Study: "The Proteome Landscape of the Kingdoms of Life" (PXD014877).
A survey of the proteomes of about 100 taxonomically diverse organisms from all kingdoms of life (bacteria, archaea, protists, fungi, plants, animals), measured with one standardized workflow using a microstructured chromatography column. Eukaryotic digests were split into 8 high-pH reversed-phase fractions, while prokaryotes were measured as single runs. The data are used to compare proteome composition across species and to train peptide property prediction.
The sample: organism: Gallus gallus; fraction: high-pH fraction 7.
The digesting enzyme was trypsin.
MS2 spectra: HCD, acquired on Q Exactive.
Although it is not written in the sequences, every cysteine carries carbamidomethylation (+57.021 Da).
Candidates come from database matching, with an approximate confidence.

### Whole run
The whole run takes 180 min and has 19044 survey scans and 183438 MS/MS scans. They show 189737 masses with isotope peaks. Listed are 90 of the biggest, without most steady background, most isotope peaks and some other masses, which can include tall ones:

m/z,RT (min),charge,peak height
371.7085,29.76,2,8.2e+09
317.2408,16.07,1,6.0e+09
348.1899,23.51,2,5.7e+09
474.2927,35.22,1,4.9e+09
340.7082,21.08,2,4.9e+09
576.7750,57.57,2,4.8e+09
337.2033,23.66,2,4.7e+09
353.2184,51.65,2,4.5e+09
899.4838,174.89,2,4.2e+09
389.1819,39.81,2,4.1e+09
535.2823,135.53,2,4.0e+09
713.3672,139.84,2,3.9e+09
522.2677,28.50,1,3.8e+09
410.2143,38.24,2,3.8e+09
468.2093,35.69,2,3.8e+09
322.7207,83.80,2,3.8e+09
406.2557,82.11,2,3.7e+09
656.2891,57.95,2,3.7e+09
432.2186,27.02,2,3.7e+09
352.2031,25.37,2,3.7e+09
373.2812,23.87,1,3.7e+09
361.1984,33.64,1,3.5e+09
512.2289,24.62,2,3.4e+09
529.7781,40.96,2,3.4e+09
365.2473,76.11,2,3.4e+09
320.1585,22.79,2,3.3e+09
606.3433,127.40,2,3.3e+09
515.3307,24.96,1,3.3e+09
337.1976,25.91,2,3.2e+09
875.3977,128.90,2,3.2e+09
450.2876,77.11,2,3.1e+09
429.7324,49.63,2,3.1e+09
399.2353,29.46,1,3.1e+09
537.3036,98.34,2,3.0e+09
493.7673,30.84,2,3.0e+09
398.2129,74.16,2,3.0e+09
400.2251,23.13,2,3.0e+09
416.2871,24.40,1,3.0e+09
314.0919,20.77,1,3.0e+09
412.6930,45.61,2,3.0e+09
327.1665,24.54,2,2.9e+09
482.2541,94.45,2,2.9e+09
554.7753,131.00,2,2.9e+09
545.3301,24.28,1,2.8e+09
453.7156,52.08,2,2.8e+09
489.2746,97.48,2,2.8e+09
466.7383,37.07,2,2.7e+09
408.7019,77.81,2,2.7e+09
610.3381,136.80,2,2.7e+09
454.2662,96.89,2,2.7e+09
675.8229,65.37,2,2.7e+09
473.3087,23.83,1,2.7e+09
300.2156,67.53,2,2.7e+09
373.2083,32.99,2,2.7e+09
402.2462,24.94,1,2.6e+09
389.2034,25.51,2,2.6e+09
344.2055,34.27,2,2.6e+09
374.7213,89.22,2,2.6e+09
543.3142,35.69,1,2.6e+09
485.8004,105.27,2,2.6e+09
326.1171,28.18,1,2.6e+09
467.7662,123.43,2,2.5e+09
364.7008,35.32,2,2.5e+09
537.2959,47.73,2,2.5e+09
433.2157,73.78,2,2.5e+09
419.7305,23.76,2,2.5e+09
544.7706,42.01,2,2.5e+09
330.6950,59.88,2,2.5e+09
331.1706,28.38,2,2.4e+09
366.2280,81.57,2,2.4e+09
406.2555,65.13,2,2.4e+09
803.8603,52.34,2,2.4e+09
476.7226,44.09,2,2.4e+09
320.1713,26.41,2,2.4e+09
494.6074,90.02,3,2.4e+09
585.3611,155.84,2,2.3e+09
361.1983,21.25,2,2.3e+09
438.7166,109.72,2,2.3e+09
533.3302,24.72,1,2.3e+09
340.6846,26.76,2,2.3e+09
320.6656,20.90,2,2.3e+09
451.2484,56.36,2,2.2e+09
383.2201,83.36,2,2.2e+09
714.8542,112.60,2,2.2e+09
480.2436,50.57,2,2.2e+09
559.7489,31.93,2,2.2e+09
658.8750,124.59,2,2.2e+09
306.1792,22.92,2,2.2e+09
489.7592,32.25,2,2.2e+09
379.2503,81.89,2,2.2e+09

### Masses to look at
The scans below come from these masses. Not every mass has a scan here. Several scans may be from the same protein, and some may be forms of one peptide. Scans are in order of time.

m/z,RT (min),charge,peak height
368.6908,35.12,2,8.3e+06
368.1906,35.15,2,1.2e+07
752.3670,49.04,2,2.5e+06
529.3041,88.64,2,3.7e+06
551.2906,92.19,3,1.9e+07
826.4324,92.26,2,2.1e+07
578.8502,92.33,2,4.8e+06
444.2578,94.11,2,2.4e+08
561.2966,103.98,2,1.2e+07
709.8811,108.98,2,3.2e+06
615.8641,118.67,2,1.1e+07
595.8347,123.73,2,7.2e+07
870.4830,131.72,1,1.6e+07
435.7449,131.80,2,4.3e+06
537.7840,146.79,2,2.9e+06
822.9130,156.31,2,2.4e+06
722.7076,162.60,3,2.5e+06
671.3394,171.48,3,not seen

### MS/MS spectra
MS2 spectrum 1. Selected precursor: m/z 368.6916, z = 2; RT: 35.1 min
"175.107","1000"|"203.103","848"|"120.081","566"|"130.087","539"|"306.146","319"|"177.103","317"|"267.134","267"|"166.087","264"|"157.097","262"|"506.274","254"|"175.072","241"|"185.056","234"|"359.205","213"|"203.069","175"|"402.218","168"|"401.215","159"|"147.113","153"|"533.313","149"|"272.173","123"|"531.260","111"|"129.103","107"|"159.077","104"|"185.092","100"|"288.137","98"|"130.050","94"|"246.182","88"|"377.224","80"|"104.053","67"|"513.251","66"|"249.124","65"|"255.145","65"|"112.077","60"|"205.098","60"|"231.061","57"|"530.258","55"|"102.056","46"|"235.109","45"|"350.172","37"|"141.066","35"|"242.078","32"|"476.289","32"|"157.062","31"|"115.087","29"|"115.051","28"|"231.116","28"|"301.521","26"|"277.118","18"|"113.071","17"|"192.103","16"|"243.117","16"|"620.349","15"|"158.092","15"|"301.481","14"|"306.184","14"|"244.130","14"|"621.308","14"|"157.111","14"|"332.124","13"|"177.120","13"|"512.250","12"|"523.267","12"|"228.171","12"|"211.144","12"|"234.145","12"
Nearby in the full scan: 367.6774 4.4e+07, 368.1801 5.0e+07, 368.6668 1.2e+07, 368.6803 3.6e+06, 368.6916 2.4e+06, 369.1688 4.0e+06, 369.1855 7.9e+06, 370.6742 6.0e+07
Assignments: {"y(1)+ +K": 147.113, "y(2)+ +V": 246.182, "y(3)+ +M": 377.224, "y(4)+ +V": 476.289, "y(5)+ +G": 533.313, "y(6)+ +S": 620.349, "b(2)+ +DS": 203.069, "y(1)-H2O+": 129.103, "y(1)-NH3+": 130.087, "y(2)-H2O+": 228.171, "b(2)-H2O+": 185.056, "b(3)-H2O+": 242.078, "a(2)+": 175.072, "int SGV": 244.130, "int GVM": 288.137, "imm M": 104.053}
Sequence: DSGVMVK selected as M+1 (99%)

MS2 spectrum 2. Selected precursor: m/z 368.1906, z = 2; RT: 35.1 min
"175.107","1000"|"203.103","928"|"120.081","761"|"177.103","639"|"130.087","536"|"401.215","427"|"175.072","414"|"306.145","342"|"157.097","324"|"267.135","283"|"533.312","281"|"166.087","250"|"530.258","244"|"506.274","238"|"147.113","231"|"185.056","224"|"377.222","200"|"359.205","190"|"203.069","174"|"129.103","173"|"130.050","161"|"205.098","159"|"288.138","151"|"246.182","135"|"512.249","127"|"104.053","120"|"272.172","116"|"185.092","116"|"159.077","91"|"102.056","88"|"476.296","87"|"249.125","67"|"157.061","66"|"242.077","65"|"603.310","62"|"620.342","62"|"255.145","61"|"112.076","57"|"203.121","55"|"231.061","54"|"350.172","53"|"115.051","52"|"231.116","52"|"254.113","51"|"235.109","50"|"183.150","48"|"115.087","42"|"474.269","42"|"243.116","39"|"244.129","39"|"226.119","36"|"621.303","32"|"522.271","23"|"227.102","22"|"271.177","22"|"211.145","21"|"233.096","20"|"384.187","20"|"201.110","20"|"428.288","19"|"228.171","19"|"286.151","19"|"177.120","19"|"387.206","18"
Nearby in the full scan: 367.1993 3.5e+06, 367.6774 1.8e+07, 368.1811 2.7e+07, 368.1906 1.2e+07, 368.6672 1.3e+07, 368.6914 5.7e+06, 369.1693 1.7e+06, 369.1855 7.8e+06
Assignments: {"y(1)+ +K": 147.113, "y(2)+ +V": 246.182, "y(3)+ +M": 377.222, "y(5)+ +GV": 533.312, "y(6)+ +S": 620.342, "b(2)+ +DS": 203.069, "y(1)-H2O+": 129.103, "y(1)-NH3+": 130.087, "y(2)-H2O+": 228.171, "b(2)-H2O+": 185.056, "b(3)-H2O+": 242.077, "a(2)+": 175.072, "int SGV-H2O": 226.119, "int SGV": 244.129, "int GVM": 288.138, "int GVMV": 387.206, "imm M": 104.053}
Sequence: DSGVMVK (99%)

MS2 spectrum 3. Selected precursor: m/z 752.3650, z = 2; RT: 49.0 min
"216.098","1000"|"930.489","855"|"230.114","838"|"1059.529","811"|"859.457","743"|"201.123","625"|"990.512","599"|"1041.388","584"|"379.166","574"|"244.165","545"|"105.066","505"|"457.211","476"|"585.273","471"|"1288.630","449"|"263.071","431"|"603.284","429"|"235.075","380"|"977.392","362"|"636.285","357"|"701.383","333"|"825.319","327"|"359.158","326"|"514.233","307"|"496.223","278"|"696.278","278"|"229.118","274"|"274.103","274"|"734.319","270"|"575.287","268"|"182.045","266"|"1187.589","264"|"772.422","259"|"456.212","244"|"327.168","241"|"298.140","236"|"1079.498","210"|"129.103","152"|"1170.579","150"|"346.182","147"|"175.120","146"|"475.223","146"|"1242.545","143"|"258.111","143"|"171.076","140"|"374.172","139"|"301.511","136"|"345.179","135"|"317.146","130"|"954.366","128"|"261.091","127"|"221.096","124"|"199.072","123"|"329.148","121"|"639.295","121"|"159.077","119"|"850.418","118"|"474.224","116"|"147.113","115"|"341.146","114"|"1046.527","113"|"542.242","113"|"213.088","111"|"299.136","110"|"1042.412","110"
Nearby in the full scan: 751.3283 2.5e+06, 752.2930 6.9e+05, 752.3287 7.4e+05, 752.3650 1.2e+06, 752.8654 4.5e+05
Assignments: {"y(1)+ +K": 147.113, "y(2)+ +P": 244.165, "y(6)+": 701.383, "y(7)+ +A": 772.422, "y(8)+ +S": 859.457, "y(9)+ +A": 930.489, "y(10)+ +E": 1059.529, "y(11)+ +Q": 1187.589, "y(12)+ +T": 1288.630, "b(2)+ +SQ": 216.098, "b(3)+ +T": 317.146, "y(1)-H2O+": 129.103, "b(2)-NH3+": 199.072, "b(3)-H2O+": 299.136, "int ASA": 230.114, "int QEA": 329.148, "int TQE-H2O": 341.146, "int TQE": 359.158}
Sequence: SQTQEASASLQEPK (99%)

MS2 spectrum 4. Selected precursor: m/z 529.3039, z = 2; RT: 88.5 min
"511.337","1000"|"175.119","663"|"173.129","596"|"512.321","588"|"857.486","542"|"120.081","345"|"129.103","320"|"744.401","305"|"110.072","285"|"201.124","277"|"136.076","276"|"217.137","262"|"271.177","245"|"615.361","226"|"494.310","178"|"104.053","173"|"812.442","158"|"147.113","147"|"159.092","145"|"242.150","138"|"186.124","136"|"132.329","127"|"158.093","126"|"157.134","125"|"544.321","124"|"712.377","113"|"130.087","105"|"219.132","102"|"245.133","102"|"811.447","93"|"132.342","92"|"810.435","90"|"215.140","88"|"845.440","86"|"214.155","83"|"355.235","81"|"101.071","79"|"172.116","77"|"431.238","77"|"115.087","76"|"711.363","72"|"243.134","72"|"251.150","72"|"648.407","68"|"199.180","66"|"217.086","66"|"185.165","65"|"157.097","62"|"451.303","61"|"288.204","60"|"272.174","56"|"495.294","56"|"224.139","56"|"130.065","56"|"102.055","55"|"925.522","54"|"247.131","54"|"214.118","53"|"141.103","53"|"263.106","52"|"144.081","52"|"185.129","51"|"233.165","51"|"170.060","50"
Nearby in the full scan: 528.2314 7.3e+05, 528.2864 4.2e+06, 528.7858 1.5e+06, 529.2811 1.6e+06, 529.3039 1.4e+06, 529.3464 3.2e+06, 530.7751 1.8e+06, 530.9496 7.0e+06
Assignments: {"y(1)+ +R": 175.119, "y(3)+ +QQ": 431.238, "y(4)+ +L": 544.321, "y(5)+ +A": 615.361, "y(6)+ +E": 744.401, "y(7)+ +L": 857.486, "b(2)+ +TV": 201.124, "y(1)-NH3+": 158.093, "a(2)+": 173.129, "imm Q": 101.071, "imm E": 102.055}
Sequence: TVLEALQQR (95%)

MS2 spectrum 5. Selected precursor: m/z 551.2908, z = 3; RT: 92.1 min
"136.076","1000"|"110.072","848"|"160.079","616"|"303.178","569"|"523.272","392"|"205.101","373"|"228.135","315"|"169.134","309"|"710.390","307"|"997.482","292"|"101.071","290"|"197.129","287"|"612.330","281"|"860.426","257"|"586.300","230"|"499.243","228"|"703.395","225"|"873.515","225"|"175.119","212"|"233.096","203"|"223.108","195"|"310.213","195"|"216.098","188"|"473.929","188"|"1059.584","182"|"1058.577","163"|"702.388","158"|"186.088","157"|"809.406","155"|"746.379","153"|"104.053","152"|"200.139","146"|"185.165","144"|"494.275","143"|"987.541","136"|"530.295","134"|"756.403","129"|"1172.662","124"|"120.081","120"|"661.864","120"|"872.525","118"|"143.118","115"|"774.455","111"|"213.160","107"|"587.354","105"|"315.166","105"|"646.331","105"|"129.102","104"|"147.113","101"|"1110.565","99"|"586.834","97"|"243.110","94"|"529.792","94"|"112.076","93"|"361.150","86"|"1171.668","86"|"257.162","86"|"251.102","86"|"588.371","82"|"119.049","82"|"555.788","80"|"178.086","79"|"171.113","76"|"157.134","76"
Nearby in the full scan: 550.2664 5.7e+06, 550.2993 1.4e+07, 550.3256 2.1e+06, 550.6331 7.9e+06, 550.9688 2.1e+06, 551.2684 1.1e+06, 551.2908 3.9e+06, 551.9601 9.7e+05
Assignments: {"y(1)+ +R": 175.119, "y(2)+ +Q": 303.178, "y(6)+": 746.379, "y(7)+ +N": 860.426, "y(8)+ +H": 997.482, "y(8)++": 499.243, "y(9)+ +L": 1110.565, "y(9)++": 555.788, "y(10)++ +L": 612.330, "y(11)++ +V": 661.864, "y(12)++ +P": 710.390, "y(12)+++": 473.929, "b(2)+ +MT": 233.096, "a(2)+": 205.101, "int PVL": 310.213, "imm Q": 101.071, "imm M": 104.053, "imm H": 110.072}
Sequence: MTPVLLHNSQLDQR (99%)

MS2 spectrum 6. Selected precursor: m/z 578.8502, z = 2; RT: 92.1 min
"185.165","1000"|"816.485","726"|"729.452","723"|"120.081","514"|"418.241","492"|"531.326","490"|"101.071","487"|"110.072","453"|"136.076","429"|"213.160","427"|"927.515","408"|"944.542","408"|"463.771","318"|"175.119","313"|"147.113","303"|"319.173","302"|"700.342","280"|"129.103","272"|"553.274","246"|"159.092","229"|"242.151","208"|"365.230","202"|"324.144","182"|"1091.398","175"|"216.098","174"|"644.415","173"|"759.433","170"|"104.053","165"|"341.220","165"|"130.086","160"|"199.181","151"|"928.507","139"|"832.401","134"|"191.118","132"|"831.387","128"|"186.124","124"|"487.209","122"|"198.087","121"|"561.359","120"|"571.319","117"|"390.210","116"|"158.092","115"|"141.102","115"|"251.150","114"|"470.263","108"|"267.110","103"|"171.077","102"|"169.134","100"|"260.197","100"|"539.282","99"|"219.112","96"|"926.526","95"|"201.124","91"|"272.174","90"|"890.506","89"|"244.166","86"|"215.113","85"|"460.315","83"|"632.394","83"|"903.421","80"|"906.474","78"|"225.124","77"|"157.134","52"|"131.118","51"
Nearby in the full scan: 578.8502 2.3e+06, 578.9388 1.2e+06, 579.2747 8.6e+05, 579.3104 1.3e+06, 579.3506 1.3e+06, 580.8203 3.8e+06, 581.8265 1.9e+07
Assignments: {"y(1)+ +K": 147.113, "y(2)+ +L": 260.197, "y(4)+ +TV": 460.315, "y(5)+ +T": 561.359, "y(6)+ +A": 632.394, "y(7)+ +P": 729.452, "y(7)++": 365.230, "y(8)+ +S": 816.485, "y(9)+ +Q": 944.542, "b(2)+ +VL": 213.160, "b(3)+ +Q": 341.220, "y(1)-H2O+": 129.103, "y(1)-NH3+": 130.086, "y(9)-H2O+": 926.526, "y(9)-NH3+": 927.515, "y(9)-H2O++": 463.771, "a(2)+": 185.165, "int PATTV": 470.263, "imm Q": 101.071}
Sequence: VLQSPATTVLK (95%)

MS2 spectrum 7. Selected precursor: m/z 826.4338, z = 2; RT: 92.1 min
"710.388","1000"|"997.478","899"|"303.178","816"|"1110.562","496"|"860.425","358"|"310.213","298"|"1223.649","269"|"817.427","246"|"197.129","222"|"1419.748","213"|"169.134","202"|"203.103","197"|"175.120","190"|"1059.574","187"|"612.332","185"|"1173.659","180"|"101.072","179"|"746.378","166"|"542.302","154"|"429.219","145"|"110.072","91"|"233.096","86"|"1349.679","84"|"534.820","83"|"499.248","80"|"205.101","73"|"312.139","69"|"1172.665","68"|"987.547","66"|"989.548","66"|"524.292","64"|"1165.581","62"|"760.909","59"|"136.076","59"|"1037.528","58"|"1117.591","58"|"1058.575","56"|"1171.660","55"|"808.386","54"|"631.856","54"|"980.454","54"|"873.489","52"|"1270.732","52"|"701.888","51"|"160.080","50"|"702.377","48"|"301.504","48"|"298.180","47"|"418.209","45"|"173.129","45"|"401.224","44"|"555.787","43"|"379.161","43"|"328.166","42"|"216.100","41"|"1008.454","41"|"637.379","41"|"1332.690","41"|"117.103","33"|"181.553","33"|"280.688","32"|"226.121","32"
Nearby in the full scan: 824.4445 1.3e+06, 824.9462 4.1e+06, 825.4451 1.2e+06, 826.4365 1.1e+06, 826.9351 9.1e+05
Same neutral mass as scan 5, in a different charge state and at about the same time. The peaks in common include that scan's y(6)+, y(7)+, y(8)+, y(8)++, y(9)+, y(9)++, y(10)++ and y(12)++.
Assignments: {"y(1)+ +R": 175.120, "y(2)+ +Q": 303.178, "y(3)+ +D": 418.209, "y(6)+ +SQL": 746.378, "y(7)+ +N": 860.425, "y(8)+ +H": 997.478, "y(8)++": 499.248, "y(9)+ +L": 1110.562, "y(9)++": 555.787, "y(10)+ +L": 1223.649, "y(10)++": 612.332, "y(12)+ +PV": 1419.748, "y(12)++": 710.388, "y(13)++ +T": 760.909, "b(2)+ +MT": 233.096, "b(4)+ +PV": 429.219, "b(5)+ +L": 542.302, "b(12)+": 1349.679, "y(8)-NH3+": 980.454, "y(12)-NH3++": 701.888, "b(3)-H2O+": 312.139, "b(5)-H2O+": 524.292, "b(6)-H2O+": 637.379, "a(2)+": 205.101, "a(4)+": 401.224, "precursor-H2O++": 817.427, "int PV-CO": 169.134, "int PV": 197.129, "int SQ": 216.100, "int PVL": 310.213, "imm Q": 101.072, "imm H": 110.072}
Sequence: MTPVLLHNSQLDQR (99%)

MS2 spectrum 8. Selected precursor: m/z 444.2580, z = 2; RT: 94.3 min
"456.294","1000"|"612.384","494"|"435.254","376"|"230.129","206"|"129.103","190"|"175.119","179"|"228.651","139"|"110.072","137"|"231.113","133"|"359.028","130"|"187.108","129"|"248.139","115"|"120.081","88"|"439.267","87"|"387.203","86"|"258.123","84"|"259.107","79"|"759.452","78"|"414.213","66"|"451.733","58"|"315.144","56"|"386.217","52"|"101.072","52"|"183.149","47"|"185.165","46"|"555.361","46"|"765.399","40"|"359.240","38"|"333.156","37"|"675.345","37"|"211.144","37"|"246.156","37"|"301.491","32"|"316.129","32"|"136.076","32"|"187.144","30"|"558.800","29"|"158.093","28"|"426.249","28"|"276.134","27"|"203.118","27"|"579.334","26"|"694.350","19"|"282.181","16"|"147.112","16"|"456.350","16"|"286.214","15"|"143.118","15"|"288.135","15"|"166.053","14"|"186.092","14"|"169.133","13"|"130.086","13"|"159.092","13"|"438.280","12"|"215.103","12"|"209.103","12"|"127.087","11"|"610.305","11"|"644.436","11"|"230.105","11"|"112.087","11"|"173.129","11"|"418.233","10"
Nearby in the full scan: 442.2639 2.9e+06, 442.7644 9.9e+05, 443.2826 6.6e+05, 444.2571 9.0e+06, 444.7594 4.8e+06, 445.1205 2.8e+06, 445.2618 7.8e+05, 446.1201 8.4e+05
Assignments: {"y(1)+ +R": 175.119, "y(2)+ +A": 246.156, "y(3)+ +L": 359.240, "y(4)+ +P": 456.294, "y(4)++": 228.651, "y(5)+ +V": 555.361, "y(6)+ +G": 612.384, "y(7)+ +F": 759.452, "b(2)+ +QF": 276.134, "b(3)+ +G": 333.156, "y(1)-NH3+": 158.093, "y(4)-H2O+": 438.280, "y(4)-NH3+": 439.267, "b(2)-H2O+": 258.123, "b(2)-NH3+": 259.107, "b(3)-H2O+": 315.144, "b(3)-NH3+": 316.129, "b(4)-H2O+": 414.213, "a(1)+": 101.072, "a(2)+": 248.139, "precursor-H2O++": 435.254, "int PL-CO": 183.149, "int PL": 211.144, "int PLA": 282.181, "imm R-NH3": 112.087, "imm F": 120.081}
Sequence: QFGVPLAR (99%)

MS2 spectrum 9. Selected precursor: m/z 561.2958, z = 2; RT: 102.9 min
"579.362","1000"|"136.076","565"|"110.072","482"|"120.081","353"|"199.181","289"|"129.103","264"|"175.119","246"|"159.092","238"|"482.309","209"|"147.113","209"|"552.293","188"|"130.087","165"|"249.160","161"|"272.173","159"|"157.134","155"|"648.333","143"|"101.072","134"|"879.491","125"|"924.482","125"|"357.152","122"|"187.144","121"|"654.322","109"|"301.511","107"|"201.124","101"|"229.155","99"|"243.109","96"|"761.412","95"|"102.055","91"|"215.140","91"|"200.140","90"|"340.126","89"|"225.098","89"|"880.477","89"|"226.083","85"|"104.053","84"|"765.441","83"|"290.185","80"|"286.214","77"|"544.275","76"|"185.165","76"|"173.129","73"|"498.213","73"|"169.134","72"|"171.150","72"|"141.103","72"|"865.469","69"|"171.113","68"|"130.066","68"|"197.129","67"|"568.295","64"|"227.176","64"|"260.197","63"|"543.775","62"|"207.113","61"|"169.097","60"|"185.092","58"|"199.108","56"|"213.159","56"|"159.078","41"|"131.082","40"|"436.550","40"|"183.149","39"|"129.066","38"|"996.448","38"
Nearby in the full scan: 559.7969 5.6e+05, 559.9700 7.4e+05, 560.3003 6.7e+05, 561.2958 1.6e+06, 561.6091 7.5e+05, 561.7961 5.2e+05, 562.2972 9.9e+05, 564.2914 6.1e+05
Assignments: {"y(1)+ +R": 175.119, "y(2)+ +P": 272.173, "y(4)+ +PL": 482.309, "y(5)+ +P": 579.362, "y(5)++": 290.185, "y(6)+ +W": 765.441, "y(7)+ +N": 879.491, "b(2)+ +QN": 243.109, "b(3)+ +N": 357.152, "b(2)-H2O+": 225.098, "b(2)-NH3+": 226.083, "b(3)-NH3+": 340.126, "a(1)+": 101.072, "precursor-H2O++": 552.293, "imm W": 159.092}
Sequence: QNNWPPLPR (99%)

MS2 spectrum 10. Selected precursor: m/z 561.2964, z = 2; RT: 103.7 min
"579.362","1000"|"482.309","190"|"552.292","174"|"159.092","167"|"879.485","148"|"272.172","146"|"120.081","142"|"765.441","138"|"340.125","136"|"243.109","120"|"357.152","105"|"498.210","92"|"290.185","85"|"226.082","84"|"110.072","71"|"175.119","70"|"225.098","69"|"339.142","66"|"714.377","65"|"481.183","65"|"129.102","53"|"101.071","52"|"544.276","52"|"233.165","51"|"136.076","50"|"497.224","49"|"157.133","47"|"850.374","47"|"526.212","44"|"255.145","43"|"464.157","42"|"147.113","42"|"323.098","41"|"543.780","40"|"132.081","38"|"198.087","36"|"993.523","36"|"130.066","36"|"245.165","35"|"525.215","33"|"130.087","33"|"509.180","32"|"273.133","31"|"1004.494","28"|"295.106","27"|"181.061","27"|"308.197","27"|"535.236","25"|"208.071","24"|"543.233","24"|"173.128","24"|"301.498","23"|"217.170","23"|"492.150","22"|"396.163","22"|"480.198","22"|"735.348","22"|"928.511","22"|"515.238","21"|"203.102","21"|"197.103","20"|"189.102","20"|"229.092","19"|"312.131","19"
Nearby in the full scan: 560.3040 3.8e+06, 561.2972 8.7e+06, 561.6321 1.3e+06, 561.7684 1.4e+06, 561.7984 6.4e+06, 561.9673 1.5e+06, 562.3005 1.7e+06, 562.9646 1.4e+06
Same precursor as scan 9. Shared peaks include that scan's b(3)+, y(1)+, y(2)+, y(4)+, y(5)+, y(5)++, y(6)+ and y(7)+.
Assignments: {"y(1)+ +R": 175.119, "y(2)+ +P": 272.172, "y(4)+ +PL": 482.309, "y(5)+ +P": 579.362, "y(5)++": 290.185, "y(6)+ +W": 765.441, "y(7)+ +N": 879.485, "y(8)+ +N": 993.523, "b(2)+ +QN": 243.109, "b(3)+ +N": 357.152, "b(4)+ +W": 543.233, "y(2)-NH3+": 255.145, "b(2)-H2O+": 225.098, "b(2)-NH3+": 226.082, "b(3)-H2O+": 339.142, "b(3)-NH3+": 340.125, "a(1)+": 101.071, "a(4)+": 515.238, "precursor-H2O++": 552.292, "int NN": 229.092, "int PPL": 308.197, "imm W": 159.092}
Sequence: QNNWPPLPR (99%)

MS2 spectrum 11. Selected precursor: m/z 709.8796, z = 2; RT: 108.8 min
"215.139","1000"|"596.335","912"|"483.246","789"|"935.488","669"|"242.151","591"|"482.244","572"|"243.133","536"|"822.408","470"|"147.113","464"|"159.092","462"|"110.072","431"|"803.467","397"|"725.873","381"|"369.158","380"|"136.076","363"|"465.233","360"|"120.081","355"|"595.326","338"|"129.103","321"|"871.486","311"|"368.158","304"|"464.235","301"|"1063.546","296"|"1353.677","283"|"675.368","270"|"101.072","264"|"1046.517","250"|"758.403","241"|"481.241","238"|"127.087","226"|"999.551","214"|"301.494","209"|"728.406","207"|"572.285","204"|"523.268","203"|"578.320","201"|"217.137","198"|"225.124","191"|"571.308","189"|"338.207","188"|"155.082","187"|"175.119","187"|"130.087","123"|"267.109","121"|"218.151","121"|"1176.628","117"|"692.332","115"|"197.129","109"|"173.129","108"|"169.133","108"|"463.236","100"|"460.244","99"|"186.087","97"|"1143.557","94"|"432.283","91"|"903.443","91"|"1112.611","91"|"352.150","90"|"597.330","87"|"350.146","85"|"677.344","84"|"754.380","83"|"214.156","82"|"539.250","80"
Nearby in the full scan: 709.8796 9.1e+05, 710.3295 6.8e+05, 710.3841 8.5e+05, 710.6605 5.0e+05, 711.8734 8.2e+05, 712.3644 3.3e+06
Assignments: {"y(1)+ +K": 147.113, "y(2)+ +A": 218.151, "y(4)+ +TL": 432.283, "y(6)+ +NE": 675.368, "y(7)+ +M[Oxidation]": 822.408, "y(8)+ +I": 935.488, "y(9)+ +Q": 1063.546, "y(10)+ +L": 1176.628, "b(2)+ +EI": 243.133, "y(1)-H2O+": 129.103, "y(1)-NH3+": 130.087, "y(7)-CH4SO+": 758.403, "y(8)-CH4SO+": 871.486, "y(9)-CH4SO+": 999.551, "y(9)-NH3+": 1046.517, "y(9)-H2O++": 523.268, "b(2)-H2O+": 225.124, "b(3)-H2O+": 338.207, "a(2)+": 215.139, "imm Q": 101.072}
Sequence: EILQIM[Oxidation]NETLAK (99%)

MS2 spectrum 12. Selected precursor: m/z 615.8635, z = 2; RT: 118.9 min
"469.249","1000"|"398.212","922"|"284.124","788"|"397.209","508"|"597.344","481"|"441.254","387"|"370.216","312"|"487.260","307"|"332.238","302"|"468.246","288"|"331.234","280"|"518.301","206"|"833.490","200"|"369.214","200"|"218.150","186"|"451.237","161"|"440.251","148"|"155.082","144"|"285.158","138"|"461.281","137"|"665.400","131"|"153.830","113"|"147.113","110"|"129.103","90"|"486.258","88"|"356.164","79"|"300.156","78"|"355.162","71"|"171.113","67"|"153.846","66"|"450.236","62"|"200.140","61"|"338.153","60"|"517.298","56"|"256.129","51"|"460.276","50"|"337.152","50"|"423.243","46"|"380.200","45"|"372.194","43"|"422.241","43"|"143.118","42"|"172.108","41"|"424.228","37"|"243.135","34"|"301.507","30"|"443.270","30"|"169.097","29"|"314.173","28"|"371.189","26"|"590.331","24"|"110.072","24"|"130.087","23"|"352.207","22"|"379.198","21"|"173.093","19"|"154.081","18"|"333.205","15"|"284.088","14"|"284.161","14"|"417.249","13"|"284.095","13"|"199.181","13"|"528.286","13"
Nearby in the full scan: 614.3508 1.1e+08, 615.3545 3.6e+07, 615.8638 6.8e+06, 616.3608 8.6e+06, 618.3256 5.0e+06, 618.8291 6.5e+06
Assignments: {"y(1)+ +K": 147.113, "y(7)+": 665.400, "y(7)++": 333.205, "y(9)+ +PA": 833.490, "y(9)++": 417.249, "b(2)+ +GI": 171.113, "b(3)+ +N": 285.158, "y(1)-H2O+": 129.103, "y(1)-NH3+": 130.087, "a(2)+": 143.118}
Sequence: GINLPAPPGVAPK (35%)

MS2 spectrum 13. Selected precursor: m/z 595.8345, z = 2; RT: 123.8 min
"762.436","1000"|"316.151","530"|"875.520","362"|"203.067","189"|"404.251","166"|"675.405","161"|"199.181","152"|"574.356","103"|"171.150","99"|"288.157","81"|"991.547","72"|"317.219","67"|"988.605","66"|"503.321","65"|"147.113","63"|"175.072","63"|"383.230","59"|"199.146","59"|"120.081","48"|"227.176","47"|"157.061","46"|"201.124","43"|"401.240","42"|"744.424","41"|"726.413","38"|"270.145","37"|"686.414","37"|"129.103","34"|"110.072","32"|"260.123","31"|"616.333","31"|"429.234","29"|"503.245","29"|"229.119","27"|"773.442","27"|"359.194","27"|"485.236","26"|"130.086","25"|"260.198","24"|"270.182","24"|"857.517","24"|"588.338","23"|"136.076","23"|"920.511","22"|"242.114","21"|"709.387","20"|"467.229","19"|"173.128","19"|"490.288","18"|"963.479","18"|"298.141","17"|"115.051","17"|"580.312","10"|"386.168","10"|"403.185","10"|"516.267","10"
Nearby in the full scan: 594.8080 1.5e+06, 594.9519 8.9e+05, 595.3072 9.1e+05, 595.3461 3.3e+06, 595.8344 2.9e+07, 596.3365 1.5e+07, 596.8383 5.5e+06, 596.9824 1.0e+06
Assignments: {"y(1)+ +K": 147.113, "y(2)+ +I": 260.198, "y(3)+ +G": 317.219, "y(4)+ +S": 404.251, "y(5)+ +V": 503.321, "y(6)+ +A": 574.356, "y(7)+ +T": 675.405, "y(8)+ +S": 762.436, "y(9)+ +I": 875.520, "y(10)+ +L": 988.605, "b(2)+ +SD": 203.067, "b(3)+ +L": 316.151, "b(4)+ +I": 429.234, "b(5)+ +S": 516.267, "y(1)-H2O+": 129.103, "y(1)-NH3+": 130.086, "y(8)-H2O+": 744.424, "y(9)-H2O+": 857.517, "b(3)-H2O+": 298.141, "a(2)+": 175.072, "a(3)+": 288.157, "a(4)+": 401.240, "int IS-CO": 173.128, "int LI-CO": 199.181, "int IS": 201.124, "int LI": 227.176, "int DL": 229.119, "int STA-H2O": 242.114, "int STA": 260.123, "int STAV": 359.194}
Sequence: SDLISTAVSGIK (99%)
Probable second peptide in the scan: VVAFSPVTELK [z=2] - b(2)+ 199.146, b(3)+ 270.182, y(4)+ 490.288, y(6)+ 686.414, y(7)+ 773.442, y(8)+ 920.511, y(9)+ 991.547

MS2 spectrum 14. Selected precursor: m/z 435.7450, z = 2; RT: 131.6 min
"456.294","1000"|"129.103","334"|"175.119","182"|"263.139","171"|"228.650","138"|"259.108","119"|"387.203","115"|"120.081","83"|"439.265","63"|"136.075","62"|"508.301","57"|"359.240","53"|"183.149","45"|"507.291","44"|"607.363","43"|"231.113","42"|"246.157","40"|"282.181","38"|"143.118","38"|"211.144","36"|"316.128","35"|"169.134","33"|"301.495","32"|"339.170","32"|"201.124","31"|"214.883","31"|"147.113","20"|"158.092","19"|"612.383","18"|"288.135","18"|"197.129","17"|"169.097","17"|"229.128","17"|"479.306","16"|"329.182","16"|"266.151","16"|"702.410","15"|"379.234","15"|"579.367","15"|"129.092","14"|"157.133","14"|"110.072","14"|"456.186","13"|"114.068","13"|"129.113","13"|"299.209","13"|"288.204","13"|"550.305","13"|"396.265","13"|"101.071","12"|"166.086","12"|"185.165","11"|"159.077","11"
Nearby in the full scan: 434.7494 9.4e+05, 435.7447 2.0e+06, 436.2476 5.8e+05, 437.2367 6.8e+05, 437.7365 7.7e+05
Compared with scan 8, this peptide measures about 17.03 Da lighter. The peaks in common include that scan's y(1)+, y(2)+, y(3)+, y(4)+, y(4)++ and y(6)+. Shifted by that mass: scan 8's b(2)+ to 259.108, b(3)+ to 316.128.
Assignments: {"y(1)+ +R": 175.119, "y(2)+ +A": 246.157, "y(3)+ +L": 359.240, "y(4)+ +P": 456.294, "y(4)++": 228.650, "y(6)+ +GV": 612.383, "b(2)+ +[Gln->pyro-Glu]-QF": 259.108, "b(3)+ +G": 316.128, "y(1)-NH3+": 158.092, "y(2)-NH3+": 229.128, "y(4)-NH3+": 439.265, "a(2)+": 231.113, "a(3)+": 288.135, "int VP-CO": 169.134, "int PL-CO": 183.149, "int VP": 197.129, "int PL": 211.144, "int PLA": 282.181, "imm Q": 101.071, "imm F": 120.081, "imm R": 129.113}
Sequence: [Gln->pyro-Glu]-QFGVPLAR (99%)

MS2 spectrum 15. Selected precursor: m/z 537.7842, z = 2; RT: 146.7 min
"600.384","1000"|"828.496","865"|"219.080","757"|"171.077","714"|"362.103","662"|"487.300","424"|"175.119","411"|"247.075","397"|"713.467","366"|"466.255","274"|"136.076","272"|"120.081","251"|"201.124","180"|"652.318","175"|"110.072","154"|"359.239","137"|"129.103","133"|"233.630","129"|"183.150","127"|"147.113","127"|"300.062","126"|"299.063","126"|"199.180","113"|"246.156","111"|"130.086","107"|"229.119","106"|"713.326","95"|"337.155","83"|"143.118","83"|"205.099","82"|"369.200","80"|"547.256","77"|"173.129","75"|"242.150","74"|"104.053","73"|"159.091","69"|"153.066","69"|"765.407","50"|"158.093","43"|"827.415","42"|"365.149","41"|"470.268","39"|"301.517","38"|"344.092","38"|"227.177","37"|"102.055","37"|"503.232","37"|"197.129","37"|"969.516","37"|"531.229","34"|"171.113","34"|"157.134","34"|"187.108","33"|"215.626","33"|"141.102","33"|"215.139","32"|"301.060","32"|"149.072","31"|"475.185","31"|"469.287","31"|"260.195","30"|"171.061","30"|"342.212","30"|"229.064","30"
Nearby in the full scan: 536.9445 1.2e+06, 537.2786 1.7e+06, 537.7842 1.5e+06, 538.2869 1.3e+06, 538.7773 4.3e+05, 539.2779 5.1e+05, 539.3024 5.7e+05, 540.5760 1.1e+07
Assignments: {"y(1)+ +R": 175.119, "y(2)+ +A": 246.156, "y(3)+ +L": 359.239, "y(4)+ +Q": 487.300, "y(5)+ +L": 600.384, "y(6)+ +I": 713.467, "y(7)+ +D": 828.496, "b(2)+ +DM": 247.075, "b(3)+ +D": 362.103, "b(4)+ +I": 475.185, "y(1)-NH3+": 158.093, "y(3)-NH3+": 342.212, "y(4)-H2O+": 469.287, "y(4)-NH3+": 470.268, "b(2)-H2O+": 229.064, "b(3)-H2O+": 344.092, "a(2)+": 219.080, "int IL-CO": 199.180, "int DI-CO": 201.124, "int IL": 227.177, "int DI": 229.119, "int LQ": 242.150, "imm M": 104.053}
Sequence: DMDILQLAR (99%)

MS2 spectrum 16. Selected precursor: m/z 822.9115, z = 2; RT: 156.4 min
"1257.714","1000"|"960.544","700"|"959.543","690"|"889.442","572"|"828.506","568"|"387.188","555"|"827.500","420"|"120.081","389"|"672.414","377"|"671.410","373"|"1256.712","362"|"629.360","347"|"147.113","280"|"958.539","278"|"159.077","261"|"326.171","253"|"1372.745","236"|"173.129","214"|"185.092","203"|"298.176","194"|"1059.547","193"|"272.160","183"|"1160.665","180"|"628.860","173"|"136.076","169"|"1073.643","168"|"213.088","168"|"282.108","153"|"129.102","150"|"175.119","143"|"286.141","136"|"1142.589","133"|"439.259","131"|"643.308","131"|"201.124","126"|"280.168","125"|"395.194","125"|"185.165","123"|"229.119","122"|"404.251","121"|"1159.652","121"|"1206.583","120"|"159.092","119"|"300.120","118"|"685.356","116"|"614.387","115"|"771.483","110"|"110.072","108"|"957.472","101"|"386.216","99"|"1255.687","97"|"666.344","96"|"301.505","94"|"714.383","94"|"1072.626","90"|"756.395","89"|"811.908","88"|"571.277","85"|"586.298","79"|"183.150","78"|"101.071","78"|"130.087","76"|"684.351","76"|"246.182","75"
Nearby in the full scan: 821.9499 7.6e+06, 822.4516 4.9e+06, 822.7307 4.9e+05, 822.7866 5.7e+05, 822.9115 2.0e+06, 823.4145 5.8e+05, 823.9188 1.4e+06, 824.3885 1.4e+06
Assignments: {"y(1)+ +K": 147.113, "y(8)+": 889.442, "y(10)+ +GI": 1059.547, "y(11)+ +M[Oxidation]": 1206.583, "b(2)+ +DP": 213.088, "b(3)+ +L": 326.171, "b(4)+ +L": 439.259, "b(5)+ +M[Oxidation]": 586.298, "b(6)+ +G": 643.308, "b(7)+ +I": 756.395, "y(1)-H2O+": 129.102, "y(1)-NH3+": 130.087, "y(11)-CH4SO+": 1142.589, "a(2)+": 185.092, "a(3)+": 298.176, "imm F": 120.081}
Sequence: DPLLM[Oxidation]GIPASENPFK (90%)

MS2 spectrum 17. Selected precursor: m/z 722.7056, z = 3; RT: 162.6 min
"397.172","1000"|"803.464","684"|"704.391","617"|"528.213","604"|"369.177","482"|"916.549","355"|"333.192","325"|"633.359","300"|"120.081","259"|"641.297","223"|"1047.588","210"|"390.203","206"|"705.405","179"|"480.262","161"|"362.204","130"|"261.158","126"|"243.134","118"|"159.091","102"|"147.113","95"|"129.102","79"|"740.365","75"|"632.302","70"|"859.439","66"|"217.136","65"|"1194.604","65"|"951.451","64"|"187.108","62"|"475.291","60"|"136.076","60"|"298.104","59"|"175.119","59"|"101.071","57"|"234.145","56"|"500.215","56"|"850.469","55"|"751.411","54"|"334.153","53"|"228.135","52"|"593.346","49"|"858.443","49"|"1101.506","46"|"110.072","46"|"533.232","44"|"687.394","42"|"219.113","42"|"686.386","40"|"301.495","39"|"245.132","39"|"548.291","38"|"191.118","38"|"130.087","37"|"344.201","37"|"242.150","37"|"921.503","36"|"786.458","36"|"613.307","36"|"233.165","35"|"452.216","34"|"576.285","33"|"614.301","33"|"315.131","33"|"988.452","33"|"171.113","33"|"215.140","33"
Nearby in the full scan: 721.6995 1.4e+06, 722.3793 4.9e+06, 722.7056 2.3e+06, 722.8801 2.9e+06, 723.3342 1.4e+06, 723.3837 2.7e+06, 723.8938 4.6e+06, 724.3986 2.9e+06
Assignments: {"y(1)+ +K": 147.113, "y(2)+ +S": 234.145, "y(7)+": 751.411, "y(8)+ +V": 850.469, "y(9)+ +A": 921.503, "y(12)+ +GDT": 1194.604, "b(2)+ +FA": 219.113, "b(6)+": 533.232, "b(7)+ +V": 632.302, "b(9)+ +VQ": 859.439, "y(1)-H2O+": 129.102, "y(1)-NH3+": 130.087, "b(7)-H2O+": 614.301, "a(2)+": 191.118, "imm Q": 101.071, "imm F": 120.081}
Sequence: FADGAAVVQLGDTAVM[Oxidation]VTAVSK (90%)

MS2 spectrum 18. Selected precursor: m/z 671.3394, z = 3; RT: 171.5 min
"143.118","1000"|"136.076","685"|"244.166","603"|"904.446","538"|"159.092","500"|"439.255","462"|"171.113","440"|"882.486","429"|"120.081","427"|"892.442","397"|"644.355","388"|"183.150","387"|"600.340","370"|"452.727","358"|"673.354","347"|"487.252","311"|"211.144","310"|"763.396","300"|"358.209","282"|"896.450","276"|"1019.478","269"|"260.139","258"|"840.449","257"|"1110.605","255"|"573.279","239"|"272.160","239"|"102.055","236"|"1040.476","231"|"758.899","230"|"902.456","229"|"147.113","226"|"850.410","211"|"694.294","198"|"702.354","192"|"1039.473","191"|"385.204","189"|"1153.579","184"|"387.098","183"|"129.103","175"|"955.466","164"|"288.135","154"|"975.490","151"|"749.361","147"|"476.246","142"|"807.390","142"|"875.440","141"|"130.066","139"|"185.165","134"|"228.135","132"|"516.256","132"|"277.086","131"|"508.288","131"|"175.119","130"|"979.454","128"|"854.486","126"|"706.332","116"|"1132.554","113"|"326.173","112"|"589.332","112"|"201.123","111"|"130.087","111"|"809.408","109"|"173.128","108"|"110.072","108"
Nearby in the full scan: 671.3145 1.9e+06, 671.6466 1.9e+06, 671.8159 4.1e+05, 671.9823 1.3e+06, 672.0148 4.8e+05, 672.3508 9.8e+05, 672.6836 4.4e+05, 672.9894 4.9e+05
Assignments: {"y(1)+ +K": 147.113, "y(2)+ +P": 244.166, "y(3)+ +N": 358.209, "y(4)+ +E": 487.252, "y(5)+ +L": 600.340, "y(6)+ +Y": 763.396, "y(7)+ +E": 892.442, "y(8)+ +M[Oxidation]": 1039.473, "b(12)++": 706.332, "y(1)-NH3+": 130.087, "a(2)+": 129.103, "imm E": 102.055, "imm Y": 136.076, "imm W": 159.092, "y(8)+ isotope": 1040.476}
Sequence: GVTWGKETLM[Oxidation]EYLENPK selected as M+1 (90%)

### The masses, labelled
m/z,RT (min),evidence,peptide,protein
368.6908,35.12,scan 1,DSGVMVK selected as M+1,PNPT1
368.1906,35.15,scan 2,DSGVMVK,PNPT1
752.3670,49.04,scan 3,SQTQEASASLQEPK,CC2D1B
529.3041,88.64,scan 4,TVLEALQQR,CC2D1B
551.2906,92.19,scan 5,MTPVLLHNSQLDQR,PNPT1
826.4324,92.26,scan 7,MTPVLLHNSQLDQR,PNPT1
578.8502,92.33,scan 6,VLQSPATTVLK,PNPT1
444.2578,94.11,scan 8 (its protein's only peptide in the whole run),QFGVPLAR,GCDH (rests on one peptide)
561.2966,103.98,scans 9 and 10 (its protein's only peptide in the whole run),QNNWPPLPR,SCAMP2 (rests on one peptide)
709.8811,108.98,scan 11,EILQIM[Oxidation]NETLAK,PNPT1
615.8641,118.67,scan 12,GINLPAPPGVAPK (only a guess),"CC2D1B, if the peptide is right"
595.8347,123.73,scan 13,SDLISTAVSGIK,PNPT1
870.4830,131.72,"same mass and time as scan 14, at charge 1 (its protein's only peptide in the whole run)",[Gln->pyro-Glu]-QFGVPLAR,GCDH (rests on one peptide)
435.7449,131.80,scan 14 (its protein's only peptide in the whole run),[Gln->pyro-Glu]-QFGVPLAR,GCDH (rests on one peptide)
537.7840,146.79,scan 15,DMDILQLAR,CC2D1B
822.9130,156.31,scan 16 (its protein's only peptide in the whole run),DPLLM[Oxidation]GIPASENPFK,GNG12 (rests on one peptide)
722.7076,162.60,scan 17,FADGAAVVQLGDTAVM[Oxidation]VTAVSK,PNPT1
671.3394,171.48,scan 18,GVTWGKETLM[Oxidation]EYLENPK selected as M+1,-

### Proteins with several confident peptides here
- Scans 1, 2, 5, 6, 7, 11, 13 and 17: 6 peptides of Polyribonucleotide nucleotidyltransferase 1, mitochondrial (PNPT1, A0A1D5NZ09). These scans cover residues 83-104, 425-436, 601-612, 708-714, 719-732 and 768-778 of its 800 residues.
- Scans 3, 4 and 15: 3 peptides of Coiled-coil and C2 domain-containing protein 1B (CC2D1B, A0A8V1A0D3). These scans cover residues 382-404 and 689-697 of its 881 residues. Scan 12 may belong here too.